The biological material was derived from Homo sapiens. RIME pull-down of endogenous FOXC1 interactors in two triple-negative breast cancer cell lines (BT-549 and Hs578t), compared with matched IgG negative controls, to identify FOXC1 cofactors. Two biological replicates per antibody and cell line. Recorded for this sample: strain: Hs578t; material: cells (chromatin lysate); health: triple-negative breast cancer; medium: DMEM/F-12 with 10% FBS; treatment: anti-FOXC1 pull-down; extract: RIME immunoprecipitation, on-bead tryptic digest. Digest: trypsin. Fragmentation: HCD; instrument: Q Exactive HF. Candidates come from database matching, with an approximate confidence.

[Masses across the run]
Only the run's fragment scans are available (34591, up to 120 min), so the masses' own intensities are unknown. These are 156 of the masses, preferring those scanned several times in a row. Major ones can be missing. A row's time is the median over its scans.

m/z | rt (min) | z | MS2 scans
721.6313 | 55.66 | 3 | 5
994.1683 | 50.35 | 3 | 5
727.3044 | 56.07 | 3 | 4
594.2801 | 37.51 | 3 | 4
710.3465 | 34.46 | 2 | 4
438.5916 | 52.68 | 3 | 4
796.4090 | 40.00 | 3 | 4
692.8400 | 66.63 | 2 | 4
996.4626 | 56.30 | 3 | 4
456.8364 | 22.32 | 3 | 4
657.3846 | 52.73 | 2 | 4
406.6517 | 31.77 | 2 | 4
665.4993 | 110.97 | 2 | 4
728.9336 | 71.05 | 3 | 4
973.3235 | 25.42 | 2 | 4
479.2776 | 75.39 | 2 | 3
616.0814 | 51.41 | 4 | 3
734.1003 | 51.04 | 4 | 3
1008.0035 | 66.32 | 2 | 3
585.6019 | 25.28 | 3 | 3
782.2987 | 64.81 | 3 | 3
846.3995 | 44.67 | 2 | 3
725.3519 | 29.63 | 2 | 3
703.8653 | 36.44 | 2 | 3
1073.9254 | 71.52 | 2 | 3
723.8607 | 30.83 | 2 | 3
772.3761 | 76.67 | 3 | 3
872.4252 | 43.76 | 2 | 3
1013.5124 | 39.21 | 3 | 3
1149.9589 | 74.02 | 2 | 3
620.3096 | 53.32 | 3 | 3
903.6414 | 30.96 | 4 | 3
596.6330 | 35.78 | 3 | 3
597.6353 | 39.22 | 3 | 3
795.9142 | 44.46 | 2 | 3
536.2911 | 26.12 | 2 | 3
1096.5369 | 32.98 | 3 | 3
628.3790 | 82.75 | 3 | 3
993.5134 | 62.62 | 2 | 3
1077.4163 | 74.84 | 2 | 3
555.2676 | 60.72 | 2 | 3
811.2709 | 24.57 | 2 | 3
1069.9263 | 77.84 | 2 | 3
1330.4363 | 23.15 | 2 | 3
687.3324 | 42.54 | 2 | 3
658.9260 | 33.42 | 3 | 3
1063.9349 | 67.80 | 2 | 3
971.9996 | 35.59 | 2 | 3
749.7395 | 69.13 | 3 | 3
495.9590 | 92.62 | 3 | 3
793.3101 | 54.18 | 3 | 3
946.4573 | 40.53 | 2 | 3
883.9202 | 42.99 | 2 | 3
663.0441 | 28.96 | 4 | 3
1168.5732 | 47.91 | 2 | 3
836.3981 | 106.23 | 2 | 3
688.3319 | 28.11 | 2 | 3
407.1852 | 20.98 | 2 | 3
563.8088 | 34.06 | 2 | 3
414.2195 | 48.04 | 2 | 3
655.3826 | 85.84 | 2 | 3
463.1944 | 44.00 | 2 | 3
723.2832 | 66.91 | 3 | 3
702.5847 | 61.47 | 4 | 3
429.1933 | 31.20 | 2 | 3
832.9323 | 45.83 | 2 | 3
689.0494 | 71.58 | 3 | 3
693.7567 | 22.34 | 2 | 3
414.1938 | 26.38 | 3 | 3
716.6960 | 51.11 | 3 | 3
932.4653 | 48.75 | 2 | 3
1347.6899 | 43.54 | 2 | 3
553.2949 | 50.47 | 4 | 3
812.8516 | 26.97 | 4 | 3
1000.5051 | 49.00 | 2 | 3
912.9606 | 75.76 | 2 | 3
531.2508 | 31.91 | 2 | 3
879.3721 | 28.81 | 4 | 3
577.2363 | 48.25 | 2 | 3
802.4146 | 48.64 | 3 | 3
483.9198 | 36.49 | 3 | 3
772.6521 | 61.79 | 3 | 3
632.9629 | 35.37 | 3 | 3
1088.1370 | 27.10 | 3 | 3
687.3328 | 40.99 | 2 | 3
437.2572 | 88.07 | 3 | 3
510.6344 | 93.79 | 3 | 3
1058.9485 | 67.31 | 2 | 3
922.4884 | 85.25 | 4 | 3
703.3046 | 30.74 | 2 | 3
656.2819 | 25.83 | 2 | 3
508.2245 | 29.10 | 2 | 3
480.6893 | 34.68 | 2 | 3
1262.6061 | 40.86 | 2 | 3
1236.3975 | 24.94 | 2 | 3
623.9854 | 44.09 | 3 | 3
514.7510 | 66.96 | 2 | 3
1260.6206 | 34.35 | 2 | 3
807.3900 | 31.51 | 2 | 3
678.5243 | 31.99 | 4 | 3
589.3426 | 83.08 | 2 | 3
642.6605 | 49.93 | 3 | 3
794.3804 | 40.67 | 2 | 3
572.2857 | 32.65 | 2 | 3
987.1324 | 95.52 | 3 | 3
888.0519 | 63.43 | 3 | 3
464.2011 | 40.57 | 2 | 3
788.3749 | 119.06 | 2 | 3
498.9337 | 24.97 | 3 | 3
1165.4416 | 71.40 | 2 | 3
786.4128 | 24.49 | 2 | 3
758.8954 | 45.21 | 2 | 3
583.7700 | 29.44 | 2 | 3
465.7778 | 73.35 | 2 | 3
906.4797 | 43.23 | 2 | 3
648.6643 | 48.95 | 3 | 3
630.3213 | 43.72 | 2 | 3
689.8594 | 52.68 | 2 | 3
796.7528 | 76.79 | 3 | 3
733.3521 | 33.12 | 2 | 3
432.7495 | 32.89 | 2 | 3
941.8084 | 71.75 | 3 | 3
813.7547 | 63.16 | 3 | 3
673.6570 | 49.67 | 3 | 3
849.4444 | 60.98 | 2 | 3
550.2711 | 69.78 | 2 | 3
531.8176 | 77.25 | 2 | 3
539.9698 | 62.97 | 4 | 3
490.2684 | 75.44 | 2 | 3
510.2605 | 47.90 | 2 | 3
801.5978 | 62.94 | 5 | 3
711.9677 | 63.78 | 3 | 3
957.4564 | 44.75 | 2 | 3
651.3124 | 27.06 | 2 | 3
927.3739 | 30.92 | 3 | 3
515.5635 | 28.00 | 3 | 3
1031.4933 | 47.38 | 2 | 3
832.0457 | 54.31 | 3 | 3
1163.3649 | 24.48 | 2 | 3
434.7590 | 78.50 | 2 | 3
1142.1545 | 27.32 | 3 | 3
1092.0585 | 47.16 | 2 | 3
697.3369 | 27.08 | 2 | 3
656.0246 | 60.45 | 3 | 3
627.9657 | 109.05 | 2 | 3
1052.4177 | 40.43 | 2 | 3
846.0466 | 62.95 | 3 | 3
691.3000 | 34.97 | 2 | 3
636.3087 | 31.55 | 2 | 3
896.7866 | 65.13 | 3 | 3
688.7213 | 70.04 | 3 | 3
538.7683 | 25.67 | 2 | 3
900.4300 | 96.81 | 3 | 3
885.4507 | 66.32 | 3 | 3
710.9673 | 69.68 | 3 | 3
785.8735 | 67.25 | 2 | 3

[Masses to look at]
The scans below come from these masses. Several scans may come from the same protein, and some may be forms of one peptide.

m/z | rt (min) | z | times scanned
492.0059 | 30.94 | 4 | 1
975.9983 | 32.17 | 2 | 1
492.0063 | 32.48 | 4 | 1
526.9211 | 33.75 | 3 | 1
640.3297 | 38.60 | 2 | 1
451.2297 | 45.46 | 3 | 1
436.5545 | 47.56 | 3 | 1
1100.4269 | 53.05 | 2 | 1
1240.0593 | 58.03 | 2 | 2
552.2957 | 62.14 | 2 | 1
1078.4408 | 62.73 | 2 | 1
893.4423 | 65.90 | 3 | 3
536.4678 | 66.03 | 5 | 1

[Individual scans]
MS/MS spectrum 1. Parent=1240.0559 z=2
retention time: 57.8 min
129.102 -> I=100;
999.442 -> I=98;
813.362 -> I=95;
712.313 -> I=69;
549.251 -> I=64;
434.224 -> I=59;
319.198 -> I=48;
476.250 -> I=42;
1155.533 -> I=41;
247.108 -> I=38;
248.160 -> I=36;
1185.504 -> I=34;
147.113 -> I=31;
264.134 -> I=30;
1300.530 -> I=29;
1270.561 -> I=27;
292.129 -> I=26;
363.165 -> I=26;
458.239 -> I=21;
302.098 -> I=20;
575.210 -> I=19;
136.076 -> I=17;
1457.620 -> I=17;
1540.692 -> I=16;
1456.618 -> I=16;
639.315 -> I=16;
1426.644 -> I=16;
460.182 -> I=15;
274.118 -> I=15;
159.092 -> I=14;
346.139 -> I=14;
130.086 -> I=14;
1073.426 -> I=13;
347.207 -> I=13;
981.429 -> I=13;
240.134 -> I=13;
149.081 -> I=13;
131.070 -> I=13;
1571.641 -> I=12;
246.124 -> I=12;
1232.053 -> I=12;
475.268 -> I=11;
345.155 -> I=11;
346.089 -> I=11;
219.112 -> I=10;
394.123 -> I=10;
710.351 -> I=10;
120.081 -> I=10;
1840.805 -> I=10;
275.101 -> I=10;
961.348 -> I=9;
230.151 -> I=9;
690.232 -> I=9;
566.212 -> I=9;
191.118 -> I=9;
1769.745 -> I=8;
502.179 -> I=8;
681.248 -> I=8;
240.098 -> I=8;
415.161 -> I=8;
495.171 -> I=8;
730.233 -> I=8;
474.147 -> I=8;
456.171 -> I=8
Assigned peaks: 120.081 F immonium, 129.102 y1-H2O, 130.086 y1-NH3, 136.076 Y immonium, 147.113 y1, 159.092 W immonium, 191.118 a2, 219.112 b2, 230.151 y2-H2O, 248.160 y2, 302.098 internal DDA, 319.198 y3, 347.207 b3, 394.123 internal YDD, 434.224 y4, 458.239 b4-H2O, 476.250 b4, 495.171 internal TYDD, 549.251 y5, 639.315 b5, 710.351 b6, 712.313 y6, 813.362 y7, 981.429 y8-H2O, 999.442 y8, 1155.533 y10, 1270.561 y11, 1426.644 y13, 1540.692 y14, 1840.805 y17
Best candidate: AFKQ[Deamidated]YANDNGVDGVWTYDDATK, almost certain, 98%
Source protein: Immunoglobulin G-binding protein G (spg, P06654, Streptococcus sp.), a common contaminant

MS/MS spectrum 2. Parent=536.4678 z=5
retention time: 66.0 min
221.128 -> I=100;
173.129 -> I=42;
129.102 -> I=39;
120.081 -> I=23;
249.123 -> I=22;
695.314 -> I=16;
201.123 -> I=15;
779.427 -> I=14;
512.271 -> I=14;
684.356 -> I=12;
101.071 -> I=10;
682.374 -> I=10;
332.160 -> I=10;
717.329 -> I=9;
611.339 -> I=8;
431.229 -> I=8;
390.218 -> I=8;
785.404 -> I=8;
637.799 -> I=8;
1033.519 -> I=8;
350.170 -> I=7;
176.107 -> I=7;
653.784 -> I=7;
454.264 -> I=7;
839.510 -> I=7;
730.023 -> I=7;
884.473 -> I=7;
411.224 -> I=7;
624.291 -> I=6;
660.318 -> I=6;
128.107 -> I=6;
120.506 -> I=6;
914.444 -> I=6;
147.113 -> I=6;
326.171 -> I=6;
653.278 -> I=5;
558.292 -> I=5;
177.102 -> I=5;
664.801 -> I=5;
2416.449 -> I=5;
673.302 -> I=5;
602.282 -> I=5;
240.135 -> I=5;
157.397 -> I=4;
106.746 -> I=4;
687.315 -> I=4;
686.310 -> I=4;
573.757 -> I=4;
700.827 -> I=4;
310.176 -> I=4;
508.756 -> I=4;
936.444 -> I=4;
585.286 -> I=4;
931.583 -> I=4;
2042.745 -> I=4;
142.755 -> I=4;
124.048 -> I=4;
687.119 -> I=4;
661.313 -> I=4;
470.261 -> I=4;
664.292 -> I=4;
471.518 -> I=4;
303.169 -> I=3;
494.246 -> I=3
Assigned peaks: 120.081 F immonium, 129.102 y1-H2O, 147.113 y1, 173.129 internal TV-CO, 201.123 internal TV, 221.128 a2, 249.123 b2, 310.176 y2, 326.171 internal PEV, 332.160 b3-H2O, 350.170 b3, 390.218 y7(2+), 411.224 y3, 431.229 b4-H2O, 454.264 internal KPEV, 470.261 internal PAVTT, 508.756 b9-NH3(2+), 512.271 y4, 611.339 y5, 624.291 y11(2+), 661.313 b6-H2O, 682.374 y6, 717.329 y13(2+), 779.427 y7, 936.444 y17(2+), 1033.519 b9
Best candidate: TFTVTEKPEVIDASELTPAVTTYK plus a calcium ion in place of two protons (+37.947 Da), site not determined, highly likely, 90%
Source protein: Immunoglobulin G-binding protein G (spg, P06654, Streptococcus sp.), a common contaminant

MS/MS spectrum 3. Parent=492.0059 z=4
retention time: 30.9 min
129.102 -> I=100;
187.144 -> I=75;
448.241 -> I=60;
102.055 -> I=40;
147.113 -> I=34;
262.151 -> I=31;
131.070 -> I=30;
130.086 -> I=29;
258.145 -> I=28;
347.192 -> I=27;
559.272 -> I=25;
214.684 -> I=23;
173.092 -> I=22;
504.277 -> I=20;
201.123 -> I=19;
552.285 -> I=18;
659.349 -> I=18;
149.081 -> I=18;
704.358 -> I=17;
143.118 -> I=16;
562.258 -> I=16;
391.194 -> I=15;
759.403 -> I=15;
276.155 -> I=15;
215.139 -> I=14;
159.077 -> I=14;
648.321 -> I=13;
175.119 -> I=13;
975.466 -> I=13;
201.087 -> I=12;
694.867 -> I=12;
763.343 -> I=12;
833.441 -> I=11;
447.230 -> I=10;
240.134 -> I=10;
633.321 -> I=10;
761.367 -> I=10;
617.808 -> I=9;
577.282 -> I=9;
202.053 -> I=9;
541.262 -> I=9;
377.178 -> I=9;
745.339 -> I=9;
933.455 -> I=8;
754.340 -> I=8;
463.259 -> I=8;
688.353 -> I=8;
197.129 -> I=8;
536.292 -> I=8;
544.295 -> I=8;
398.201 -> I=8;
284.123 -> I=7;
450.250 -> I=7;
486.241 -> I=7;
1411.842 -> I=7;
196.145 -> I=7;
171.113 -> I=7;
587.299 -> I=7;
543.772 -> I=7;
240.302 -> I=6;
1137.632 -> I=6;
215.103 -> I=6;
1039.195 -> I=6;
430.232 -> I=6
Assigned peaks: 102.055 E immonium, 129.102 y1-H2O, 130.086 y1-NH3, 147.113 y1, 187.144 a2, 197.129 b2-H2O, 215.139 b2, 258.145 y2-H2O, 276.155 y2, 347.192 y3, 430.232 y4-H2O, 448.241 y4, 559.272 y5-H2O, 577.282 y5, 617.808 y11(2+), 648.321 y6, 659.349 b12(2+), 694.867 b13(2+), 745.339 y7-H2O, 763.343 y7, 933.455 y9
Best candidate: TLKGETTTK[Lactyl]AVDAETAEK, less likely, 35% or TLK[Lactyl]GETTTKAVDAETAEK, less likely, 25%
Source protein: Immunoglobulin G-binding protein G (spg, P06654, Streptococcus sp.), a common contaminant, if the peptide is right

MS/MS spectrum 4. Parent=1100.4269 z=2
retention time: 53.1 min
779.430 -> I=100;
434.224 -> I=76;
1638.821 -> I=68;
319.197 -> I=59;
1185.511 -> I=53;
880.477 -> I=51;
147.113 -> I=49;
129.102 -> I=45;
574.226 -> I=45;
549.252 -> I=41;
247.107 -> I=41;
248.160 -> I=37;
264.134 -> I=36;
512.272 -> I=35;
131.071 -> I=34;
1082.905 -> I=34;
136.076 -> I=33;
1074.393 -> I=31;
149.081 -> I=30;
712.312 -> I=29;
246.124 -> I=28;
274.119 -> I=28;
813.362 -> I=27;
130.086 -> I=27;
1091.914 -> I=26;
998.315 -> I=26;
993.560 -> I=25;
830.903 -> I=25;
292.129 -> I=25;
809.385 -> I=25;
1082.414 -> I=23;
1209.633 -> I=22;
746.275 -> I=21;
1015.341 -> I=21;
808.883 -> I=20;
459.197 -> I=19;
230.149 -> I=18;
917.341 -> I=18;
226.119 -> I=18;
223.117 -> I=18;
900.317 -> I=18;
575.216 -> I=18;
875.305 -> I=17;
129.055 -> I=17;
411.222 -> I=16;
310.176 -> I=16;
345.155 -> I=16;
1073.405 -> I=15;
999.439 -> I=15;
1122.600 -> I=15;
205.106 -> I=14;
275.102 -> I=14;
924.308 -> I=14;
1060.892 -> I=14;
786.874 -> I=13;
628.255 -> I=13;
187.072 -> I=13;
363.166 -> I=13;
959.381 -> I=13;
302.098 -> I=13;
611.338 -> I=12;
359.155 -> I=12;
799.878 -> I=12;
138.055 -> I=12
Assigned peaks: 129.102 y1-H2O, 130.086 y1-NH3, 136.076 Y immonium, 147.113 y1, 187.072 internal GE, 230.149 y2-H2O, 248.160 y2, 264.134 a2, 274.119 b2-H2O, 275.102 b2-NH3, 292.129 b2, 302.098 internal DGE, 319.197 y3, 345.155 b3-H2O, 363.166 b3, 434.224 y4, 459.197 b4-H2O, 549.252 y5, 712.312 y6, 813.362 y7, 900.317 b8, 998.315 b9-NH3, 999.439 y8, 1015.341 b9, 1091.914 parent-NH3(2+), 1185.511 y10
Best candidate: QYANDNGVDGEWTYDDATK, carrying a calcium ion in place of two protons (+37.947 Da) at an undetermined site, highly likely, 90%
Source protein: Immunoglobulin G-binding protein G (spg, P06654, Streptococcus sp.), a common contaminant

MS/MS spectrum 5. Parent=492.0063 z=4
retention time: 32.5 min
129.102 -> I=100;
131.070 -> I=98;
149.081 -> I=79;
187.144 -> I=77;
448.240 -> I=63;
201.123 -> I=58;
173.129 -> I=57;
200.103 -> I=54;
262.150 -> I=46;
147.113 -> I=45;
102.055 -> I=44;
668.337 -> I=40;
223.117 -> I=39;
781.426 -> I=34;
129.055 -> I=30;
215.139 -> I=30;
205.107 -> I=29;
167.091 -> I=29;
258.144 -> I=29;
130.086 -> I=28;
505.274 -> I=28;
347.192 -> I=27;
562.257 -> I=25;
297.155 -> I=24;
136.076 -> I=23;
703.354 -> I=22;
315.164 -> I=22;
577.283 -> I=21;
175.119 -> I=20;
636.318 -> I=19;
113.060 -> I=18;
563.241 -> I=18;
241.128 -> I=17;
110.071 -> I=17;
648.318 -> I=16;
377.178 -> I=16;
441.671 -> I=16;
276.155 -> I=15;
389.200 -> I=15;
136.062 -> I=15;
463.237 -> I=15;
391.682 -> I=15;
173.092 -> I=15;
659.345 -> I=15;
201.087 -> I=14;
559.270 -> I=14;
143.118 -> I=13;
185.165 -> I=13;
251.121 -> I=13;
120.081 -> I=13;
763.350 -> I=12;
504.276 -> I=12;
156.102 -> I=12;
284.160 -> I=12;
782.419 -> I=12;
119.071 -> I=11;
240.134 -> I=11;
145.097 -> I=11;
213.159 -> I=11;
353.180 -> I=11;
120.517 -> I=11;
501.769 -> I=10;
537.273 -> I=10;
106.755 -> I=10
Assigned peaks: 102.055 E immonium, 129.102 y1-H2O, 130.086 y1-NH3, 147.113 y1, 187.144 a2, 215.139 b2, 258.144 y2-H2O, 276.155 y2, 347.192 y3, 448.240 y4, 559.270 y5-H2O, 577.283 y5, 648.318 y6, 659.345 b12(2+), 763.350 y7
Best candidate: TLK[Lactyl]GETTTKAVDAETAEK, less likely, 30% or TLKGETTTK[Lactyl]AVDAETAEK, less likely, 25%
Source protein: Immunoglobulin G-binding protein G (spg, P06654, Streptococcus sp.), a common contaminant, if the peptide is right

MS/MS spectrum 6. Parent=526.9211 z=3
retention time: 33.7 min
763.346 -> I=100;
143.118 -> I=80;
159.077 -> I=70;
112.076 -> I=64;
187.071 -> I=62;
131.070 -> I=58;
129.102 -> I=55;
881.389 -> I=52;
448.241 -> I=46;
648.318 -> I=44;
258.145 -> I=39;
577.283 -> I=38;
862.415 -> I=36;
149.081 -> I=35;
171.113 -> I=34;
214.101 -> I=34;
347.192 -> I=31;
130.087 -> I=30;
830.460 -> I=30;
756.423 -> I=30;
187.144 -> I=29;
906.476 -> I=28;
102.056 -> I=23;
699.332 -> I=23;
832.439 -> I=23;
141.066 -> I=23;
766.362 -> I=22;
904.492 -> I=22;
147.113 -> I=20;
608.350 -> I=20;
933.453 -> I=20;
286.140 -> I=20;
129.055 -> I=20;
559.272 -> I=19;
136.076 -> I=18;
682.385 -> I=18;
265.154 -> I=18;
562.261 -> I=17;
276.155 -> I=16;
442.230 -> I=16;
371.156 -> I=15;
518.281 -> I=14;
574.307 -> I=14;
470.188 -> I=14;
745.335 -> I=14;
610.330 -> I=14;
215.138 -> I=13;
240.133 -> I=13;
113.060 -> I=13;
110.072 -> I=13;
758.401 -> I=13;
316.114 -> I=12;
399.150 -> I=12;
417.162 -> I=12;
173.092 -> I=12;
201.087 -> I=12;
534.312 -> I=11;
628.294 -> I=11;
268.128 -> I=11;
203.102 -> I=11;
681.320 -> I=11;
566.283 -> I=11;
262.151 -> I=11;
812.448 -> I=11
Assigned peaks: 102.056 E immonium, 129.102 y1-H2O, 130.087 y1-NH3, 147.113 y1, 159.077 a2, 187.071 b2, 258.145 y2-H2O, 276.155 y2, 286.140 internal AVD, 316.114 internal DAE, 347.192 y3, 371.156 b4-H2O, 417.162 internal DAET, 442.230 internal K[Formyl]AVD, 448.241 y4, 559.272 y5-H2O, 577.283 y5, 628.294 b6-H2O, 648.318 y6, 699.332 b7-H2O, 745.335 y7-H2O, 763.346 y7, 862.415 y8, 933.453 y9
Best candidate: GETTTK[Formyl]AVDAETAEK, about even, 40% or [Formyl]-GETTTKAVDAETAEK, less likely, 30% or GET[Formyl]TTKAVDAETAEK, less likely, 15%
Source protein: Immunoglobulin G-binding protein G (spg, P06654, Streptococcus sp.), a common contaminant

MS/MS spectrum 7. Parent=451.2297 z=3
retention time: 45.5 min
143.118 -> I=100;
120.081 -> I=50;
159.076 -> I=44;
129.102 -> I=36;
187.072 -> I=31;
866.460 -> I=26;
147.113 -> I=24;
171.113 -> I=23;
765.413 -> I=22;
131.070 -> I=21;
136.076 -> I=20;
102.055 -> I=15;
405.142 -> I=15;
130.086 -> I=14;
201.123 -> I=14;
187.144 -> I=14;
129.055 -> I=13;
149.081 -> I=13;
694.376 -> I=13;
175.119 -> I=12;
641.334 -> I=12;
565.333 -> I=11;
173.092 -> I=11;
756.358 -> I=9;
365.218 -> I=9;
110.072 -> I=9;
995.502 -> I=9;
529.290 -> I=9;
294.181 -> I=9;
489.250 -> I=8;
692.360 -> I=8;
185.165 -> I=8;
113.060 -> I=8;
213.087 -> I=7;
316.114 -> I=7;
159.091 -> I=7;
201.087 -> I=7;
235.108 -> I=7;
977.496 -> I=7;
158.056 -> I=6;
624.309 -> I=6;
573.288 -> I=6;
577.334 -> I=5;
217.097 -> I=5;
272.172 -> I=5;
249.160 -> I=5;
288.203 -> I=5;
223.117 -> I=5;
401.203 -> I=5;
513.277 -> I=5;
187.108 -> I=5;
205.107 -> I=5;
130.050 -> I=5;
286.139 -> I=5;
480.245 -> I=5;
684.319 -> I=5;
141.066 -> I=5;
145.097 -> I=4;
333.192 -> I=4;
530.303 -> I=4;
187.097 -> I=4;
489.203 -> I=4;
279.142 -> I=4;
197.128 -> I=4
Assigned peaks: 102.055 E immonium, 120.081 F immonium, 129.102 y1-H2O, 130.086 y1-NH3, 143.118 a2, 145.097 internal TA-CO, 147.113 y1, 159.076 internal DA-CO, 171.113 b2, 173.092 internal TA, 187.072 internal DA, 201.087 internal AE, 286.139 b3, 294.181 y2, 316.114 internal DAE, 365.218 y3, 401.203 internal AEK[Lactyl], 489.250 y8-H2O(2+), 565.333 y4, 694.376 y5, 765.413 y6, 866.460 y7, 977.496 y8-H2O, 995.502 y8
Best candidate: AVDAETAEK[Lactyl]AFK, more likely than not, 75%
Source protein: Immunoglobulin G-binding protein G (spg, P06654, Streptococcus sp.), a common contaminant, if the peptide is right

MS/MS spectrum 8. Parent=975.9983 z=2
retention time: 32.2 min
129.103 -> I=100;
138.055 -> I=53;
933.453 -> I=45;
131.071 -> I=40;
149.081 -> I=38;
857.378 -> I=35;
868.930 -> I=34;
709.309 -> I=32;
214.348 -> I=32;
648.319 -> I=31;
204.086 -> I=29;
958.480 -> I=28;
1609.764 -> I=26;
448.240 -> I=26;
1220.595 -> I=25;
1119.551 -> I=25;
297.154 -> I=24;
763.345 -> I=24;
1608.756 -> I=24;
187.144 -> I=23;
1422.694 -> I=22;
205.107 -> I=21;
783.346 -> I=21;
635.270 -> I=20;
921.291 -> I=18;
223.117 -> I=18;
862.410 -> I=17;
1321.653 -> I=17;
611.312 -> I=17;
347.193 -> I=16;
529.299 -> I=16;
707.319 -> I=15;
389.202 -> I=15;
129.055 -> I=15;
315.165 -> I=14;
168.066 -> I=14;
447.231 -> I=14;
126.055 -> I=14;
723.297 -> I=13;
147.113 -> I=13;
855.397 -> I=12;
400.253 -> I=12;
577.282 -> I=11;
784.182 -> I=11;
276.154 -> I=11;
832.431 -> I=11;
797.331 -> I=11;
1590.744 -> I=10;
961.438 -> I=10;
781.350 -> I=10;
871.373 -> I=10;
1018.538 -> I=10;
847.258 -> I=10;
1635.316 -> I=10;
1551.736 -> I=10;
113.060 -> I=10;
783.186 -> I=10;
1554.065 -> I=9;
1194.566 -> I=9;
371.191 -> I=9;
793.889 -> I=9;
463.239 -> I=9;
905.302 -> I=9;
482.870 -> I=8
Assigned peaks: 129.103 y1-H2O, 147.113 y1, 187.144 a2, 276.154 y2, 297.154 internal KGE-H2O, 315.165 internal KGE, 347.193 y3, 371.191 internal TTK[Carboxymethyl]-H2O, 389.202 internal TTK[Carboxymethyl], 400.253 b4, 448.240 y4, 529.299 b5, 577.282 y5, 648.319 y6, 763.345 y7, 793.889 b15-H2O(2+), 832.431 b8, 862.410 y8, 868.930 y16(2+), 933.453 y9, 1018.538 b9, 1119.551 y10, 1220.595 y11, 1321.653 y12, 1422.694 y13, 1551.736 y14, 1590.744 y15-H2O, 1608.756 y15, 1609.764 y15 isotope
Best candidate: TLKGETTTK[Carboxymethyl]AVDAETAEK, more likely than not, 75%
Source protein: Immunoglobulin G-binding protein G (spg, P06654, Streptococcus sp.), a common contaminant, if the peptide is right

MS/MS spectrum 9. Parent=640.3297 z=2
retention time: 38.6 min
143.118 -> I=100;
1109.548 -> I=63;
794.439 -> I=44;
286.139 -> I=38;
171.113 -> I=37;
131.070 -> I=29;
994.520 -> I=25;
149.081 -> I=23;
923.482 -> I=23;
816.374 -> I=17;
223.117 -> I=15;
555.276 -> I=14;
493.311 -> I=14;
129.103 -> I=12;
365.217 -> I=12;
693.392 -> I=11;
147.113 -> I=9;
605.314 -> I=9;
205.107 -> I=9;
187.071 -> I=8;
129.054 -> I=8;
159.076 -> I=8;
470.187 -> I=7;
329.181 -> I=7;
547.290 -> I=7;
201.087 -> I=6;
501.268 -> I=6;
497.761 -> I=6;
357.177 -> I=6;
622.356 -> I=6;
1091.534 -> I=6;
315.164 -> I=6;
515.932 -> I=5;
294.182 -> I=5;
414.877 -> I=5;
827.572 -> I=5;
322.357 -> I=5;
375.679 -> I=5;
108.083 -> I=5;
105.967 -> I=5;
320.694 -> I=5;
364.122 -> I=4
Assigned peaks: 129.103 y1-H2O, 143.118 a2, 147.113 y1, 159.076 internal DA-CO, 171.113 b2, 187.071 internal DA, 201.087 internal AE, 286.139 b3, 294.182 y2, 329.181 a4, 357.177 b4, 365.217 y3, 493.311 y4, 497.761 y9(2+), 555.276 y10(2+), 622.356 y5, 693.392 y6, 794.439 y7, 923.482 y8, 994.520 y9, 1091.534 y10-H2O, 1109.548 y10
Best candidate: AVDAETAEKAFK, almost certain, 99%
Source protein: Immunoglobulin G-binding protein G (spg, P06654, Streptococcus sp.), a common contaminant

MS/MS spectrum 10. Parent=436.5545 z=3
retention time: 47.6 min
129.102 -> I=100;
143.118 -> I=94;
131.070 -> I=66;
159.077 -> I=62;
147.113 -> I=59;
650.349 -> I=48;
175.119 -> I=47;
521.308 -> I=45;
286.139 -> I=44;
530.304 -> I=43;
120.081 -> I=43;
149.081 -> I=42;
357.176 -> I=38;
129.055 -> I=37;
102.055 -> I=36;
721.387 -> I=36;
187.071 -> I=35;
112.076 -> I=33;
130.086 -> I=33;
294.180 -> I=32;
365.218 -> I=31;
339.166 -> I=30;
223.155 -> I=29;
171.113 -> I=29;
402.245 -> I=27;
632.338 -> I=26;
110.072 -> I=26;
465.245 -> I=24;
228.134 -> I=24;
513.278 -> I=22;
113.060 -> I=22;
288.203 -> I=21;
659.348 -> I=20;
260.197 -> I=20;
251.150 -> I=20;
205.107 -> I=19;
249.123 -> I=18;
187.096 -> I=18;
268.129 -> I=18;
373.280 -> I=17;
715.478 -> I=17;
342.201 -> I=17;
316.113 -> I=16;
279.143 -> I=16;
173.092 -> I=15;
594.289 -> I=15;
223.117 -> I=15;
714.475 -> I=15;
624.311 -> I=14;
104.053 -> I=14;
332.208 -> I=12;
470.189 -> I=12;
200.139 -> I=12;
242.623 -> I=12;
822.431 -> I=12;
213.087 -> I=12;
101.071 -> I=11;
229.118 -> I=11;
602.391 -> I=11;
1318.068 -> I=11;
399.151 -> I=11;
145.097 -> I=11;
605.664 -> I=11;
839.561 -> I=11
Compared with scan 9, the neutral mass is about 28.00 Da heavier. The peaks in common include that scan's b2, b3, b4, y1, y2 and y3. Shifted by that mass: scan 9's y4 to 521.308, y5 to 650.349, y6 to 721.387, y7 to 822.431.
Assigned peaks: 102.055 E immonium, 120.081 F immonium, 129.102 y1-H2O, 130.086 y1-NH3, 143.118 a2, 147.113 y1, 171.113 b2, 268.129 b3-H2O, 286.139 b3, 294.180 y2, 316.113 internal DAE, 339.166 b4-H2O, 357.176 b4, 365.218 y3, 521.308 y4, 632.338 y5-H2O, 650.349 y5, 721.387 y6, 822.431 y7
Best candidate: AVDAETAEK[Formyl]AFK, highly likely, 90%
Source protein: Immunoglobulin G-binding protein G (spg, P06654, Streptococcus sp.), a common contaminant

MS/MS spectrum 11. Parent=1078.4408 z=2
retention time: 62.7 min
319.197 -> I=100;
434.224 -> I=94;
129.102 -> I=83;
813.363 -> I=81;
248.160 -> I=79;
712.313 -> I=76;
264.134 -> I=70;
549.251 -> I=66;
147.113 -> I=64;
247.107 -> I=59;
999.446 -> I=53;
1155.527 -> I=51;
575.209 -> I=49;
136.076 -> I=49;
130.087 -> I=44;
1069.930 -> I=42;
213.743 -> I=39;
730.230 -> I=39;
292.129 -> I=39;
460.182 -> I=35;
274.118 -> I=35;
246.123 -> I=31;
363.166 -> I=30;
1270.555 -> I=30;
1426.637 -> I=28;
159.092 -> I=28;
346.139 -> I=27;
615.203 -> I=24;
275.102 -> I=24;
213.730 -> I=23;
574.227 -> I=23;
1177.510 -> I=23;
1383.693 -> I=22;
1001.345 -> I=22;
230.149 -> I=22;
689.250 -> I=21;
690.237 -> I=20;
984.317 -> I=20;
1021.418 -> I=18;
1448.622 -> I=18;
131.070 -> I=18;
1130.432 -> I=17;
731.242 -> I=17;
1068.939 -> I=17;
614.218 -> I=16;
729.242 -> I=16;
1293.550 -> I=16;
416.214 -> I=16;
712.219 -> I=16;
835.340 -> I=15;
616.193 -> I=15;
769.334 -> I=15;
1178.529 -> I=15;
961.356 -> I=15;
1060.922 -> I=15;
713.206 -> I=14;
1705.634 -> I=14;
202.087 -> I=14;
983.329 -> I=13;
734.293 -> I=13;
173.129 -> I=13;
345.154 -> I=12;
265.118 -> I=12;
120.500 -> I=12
Against scan 1, this peptide measures about 323.23 Da lighter. Recurring here: scan 1's y4, y5, y6, y7, y8, y10, y11 and y13.
Assigned peaks: 129.102 y1-H2O, 130.087 y1-NH3, 136.076 Y immonium, 147.113 y1, 159.092 W immonium, 230.149 y2-H2O, 247.107 internal TY-H2O, 248.160 y2, 264.134 a2, 265.118 internal TY, 274.118 b2-H2O, 275.102 b2-NH3, 292.129 b2, 319.197 y3, 345.154 b3-H2O, 346.139 b3-NH3, 363.166 b3, 416.214 y4-H2O, 434.224 y4, 460.182 b4-NH3, 549.251 y5, 616.193 b5, 712.219 b6-H2O, 712.313 y6, 713.206 b6-NH3, 730.230 b6, 813.363 y7, 984.317 b9-NH3, 999.446 y8, 1001.345 b9, 1069.930 parent-NH3(2+), 1155.527 y10, 1270.555 y11, 1426.637 y13, 1705.634 b15-NH3
Best candidate: QYANDNGVDGVWTYDDATK plus an aluminium ion in place of three protons (+23.958 Da), site not determined, highly likely, 90%
Source protein: Immunoglobulin G-binding protein G (spg, P06654, Streptococcus sp.), a common contaminant

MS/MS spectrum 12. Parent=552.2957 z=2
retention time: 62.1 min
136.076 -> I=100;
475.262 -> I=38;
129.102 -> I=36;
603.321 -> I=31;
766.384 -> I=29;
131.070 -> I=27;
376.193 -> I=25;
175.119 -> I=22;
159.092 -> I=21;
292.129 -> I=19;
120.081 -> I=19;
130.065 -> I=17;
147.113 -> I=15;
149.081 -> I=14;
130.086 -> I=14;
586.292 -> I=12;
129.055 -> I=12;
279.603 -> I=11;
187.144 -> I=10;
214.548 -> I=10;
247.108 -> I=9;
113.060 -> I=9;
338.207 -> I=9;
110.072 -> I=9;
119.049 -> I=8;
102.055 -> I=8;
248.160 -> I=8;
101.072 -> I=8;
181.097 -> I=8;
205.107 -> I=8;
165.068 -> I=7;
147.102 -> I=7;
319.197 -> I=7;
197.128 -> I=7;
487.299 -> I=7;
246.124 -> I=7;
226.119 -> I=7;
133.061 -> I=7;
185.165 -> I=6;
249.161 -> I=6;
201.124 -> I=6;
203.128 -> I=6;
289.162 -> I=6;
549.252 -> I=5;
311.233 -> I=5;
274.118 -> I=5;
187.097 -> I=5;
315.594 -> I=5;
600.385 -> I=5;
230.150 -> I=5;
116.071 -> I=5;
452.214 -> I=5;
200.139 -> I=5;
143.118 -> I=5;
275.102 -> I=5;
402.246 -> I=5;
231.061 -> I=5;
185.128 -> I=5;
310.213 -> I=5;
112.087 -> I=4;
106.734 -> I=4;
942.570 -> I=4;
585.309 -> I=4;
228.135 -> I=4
Assigned peaks: 101.072 Q immonium, 102.055 E immonium, 112.087 R-NH3 immonium, 136.076 Y immonium, 159.092 W immonium, 175.119 y1, 197.128 a2, 310.213 a3, 338.207 b3, 585.309 y4-H2O, 586.292 y4-NH3, 603.321 y4, 766.384 y5
Best candidate: [Gln->pyro-Glu]-QLLYWELR, highly likely, 90%
Source protein: APC membrane recruitment protein 1 (AMER1, Q5JTC6)

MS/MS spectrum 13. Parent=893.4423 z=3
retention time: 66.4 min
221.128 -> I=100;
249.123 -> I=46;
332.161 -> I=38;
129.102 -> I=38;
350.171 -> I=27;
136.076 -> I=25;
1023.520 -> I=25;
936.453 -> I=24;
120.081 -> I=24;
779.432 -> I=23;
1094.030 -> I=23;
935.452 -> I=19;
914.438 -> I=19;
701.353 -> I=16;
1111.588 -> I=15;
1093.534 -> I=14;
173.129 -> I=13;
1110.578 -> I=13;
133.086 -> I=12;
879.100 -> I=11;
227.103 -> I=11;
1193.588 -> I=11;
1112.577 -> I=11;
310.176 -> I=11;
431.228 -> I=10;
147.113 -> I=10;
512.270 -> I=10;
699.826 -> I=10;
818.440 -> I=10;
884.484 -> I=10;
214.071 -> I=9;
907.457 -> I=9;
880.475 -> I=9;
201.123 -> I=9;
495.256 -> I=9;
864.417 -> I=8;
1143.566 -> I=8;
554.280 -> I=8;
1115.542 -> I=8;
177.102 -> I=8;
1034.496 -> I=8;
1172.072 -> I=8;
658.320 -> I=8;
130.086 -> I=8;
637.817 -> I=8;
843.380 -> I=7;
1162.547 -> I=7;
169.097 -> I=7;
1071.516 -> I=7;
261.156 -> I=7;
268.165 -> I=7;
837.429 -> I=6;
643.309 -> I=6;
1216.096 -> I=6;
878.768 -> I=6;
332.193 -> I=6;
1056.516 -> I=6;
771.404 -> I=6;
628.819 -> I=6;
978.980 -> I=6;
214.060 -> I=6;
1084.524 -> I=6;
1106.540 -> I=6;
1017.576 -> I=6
The same neutral mass as scan 2, in a different charge state and at about the same time. A modification may sit on another residue here, which would move the fragments between the two sites. Recurring here: that scan's b2, b3, y1, y2, y4, y7 and y17(2+).
Assigned peaks: 120.081 F immonium, 129.102 y1-H2O, 130.086 y1-NH3, 136.076 Y immonium, 147.113 y1, 169.097 internal PA, 173.129 internal TV-CO, 201.123 internal TV, 221.128 a2, 227.103 internal PE, 249.123 b2, 268.165 internal PAV, 310.176 y2, 332.161 b3-H2O, 350.171 b3, 431.228 b4-H2O, 512.270 y4, 699.826 b12(2+), 779.432 y7, 843.380 b15(2+), 880.475 y8, 936.453 y17(2+), 1034.496 b19(2+), 1106.540 y20-H2O(2+), 1115.542 y20(2+)
Best candidate: TFTVTEKPEVIDASELTPAVTTYK with a calcium ion in place of two protons (+37.947 Da); the site is not settled, highly likely, 90%
Source protein: Immunoglobulin G-binding protein G (spg, P06654, Streptococcus sp.), a common contaminant

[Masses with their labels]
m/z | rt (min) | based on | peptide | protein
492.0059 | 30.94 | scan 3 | TLKGETTTK[Lactyl]AVDAETAEK (only a guess) | spg of Streptococcus sp., a contaminant, if the peptide is right
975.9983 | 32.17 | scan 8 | TLKGETTTK[Carboxymethyl]AVDAETAEK (uncertain) | spg of Streptococcus sp., a contaminant, if the peptide is right
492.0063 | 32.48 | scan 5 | TLK[Lactyl]GETTTKAVDAETAEK (only a guess) | spg of Streptococcus sp., a contaminant, if the peptide is right
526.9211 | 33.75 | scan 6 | GETTTK[Formyl]AVDAETAEK (site uncertain) | spg of Streptococcus sp., a contaminant
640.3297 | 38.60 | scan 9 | AVDAETAEKAFK | spg of Streptococcus sp., a contaminant
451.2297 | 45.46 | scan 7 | AVDAETAEK[Lactyl]AFK (uncertain) | spg of Streptococcus sp., a contaminant, if the peptide is right
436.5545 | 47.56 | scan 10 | AVDAETAEK[Formyl]AFK | spg of Streptococcus sp., a contaminant
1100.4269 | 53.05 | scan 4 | QYANDNGVDGEWTYDDATK with a calcium ion in place of two protons (+37.947 Da); the site is not settled | spg of Streptococcus sp., a contaminant
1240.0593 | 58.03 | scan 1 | AFKQ[Deamidated]YANDNGVDGVWTYDDATK | spg of Streptococcus sp., a contaminant
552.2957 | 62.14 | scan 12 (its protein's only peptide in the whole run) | [Gln->pyro-Glu]-QLLYWELR | AMER1 (rests on one peptide)
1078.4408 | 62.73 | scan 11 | QYANDNGVDGVWTYDDATK, carrying an aluminium ion in place of three protons (+23.958 Da) at an undetermined site | spg of Streptococcus sp., a contaminant
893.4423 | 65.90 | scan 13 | TFTVTEKPEVIDASELTPAVTTYK + a calcium ion in place of two protons (+37.947 Da) (site open) | spg of Streptococcus sp., a contaminant
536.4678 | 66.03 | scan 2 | TFTVTEKPEVIDASELTPAVTTYK with a calcium ion in place of two protons (+37.947 Da) (unlocalised) | spg of Streptococcus sp., a contaminant

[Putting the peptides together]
- Scans 1, 2, 4, 6, 9, 10, 11 and 13: 6 peptides of Immunoglobulin G-binding protein G (spg, P06654, Streptococcus sp.), a common contaminant. These scans cover residues 258-300 and 310-346 of its 448 residues. Scans 3, 5, 7 and 8 may belong here too.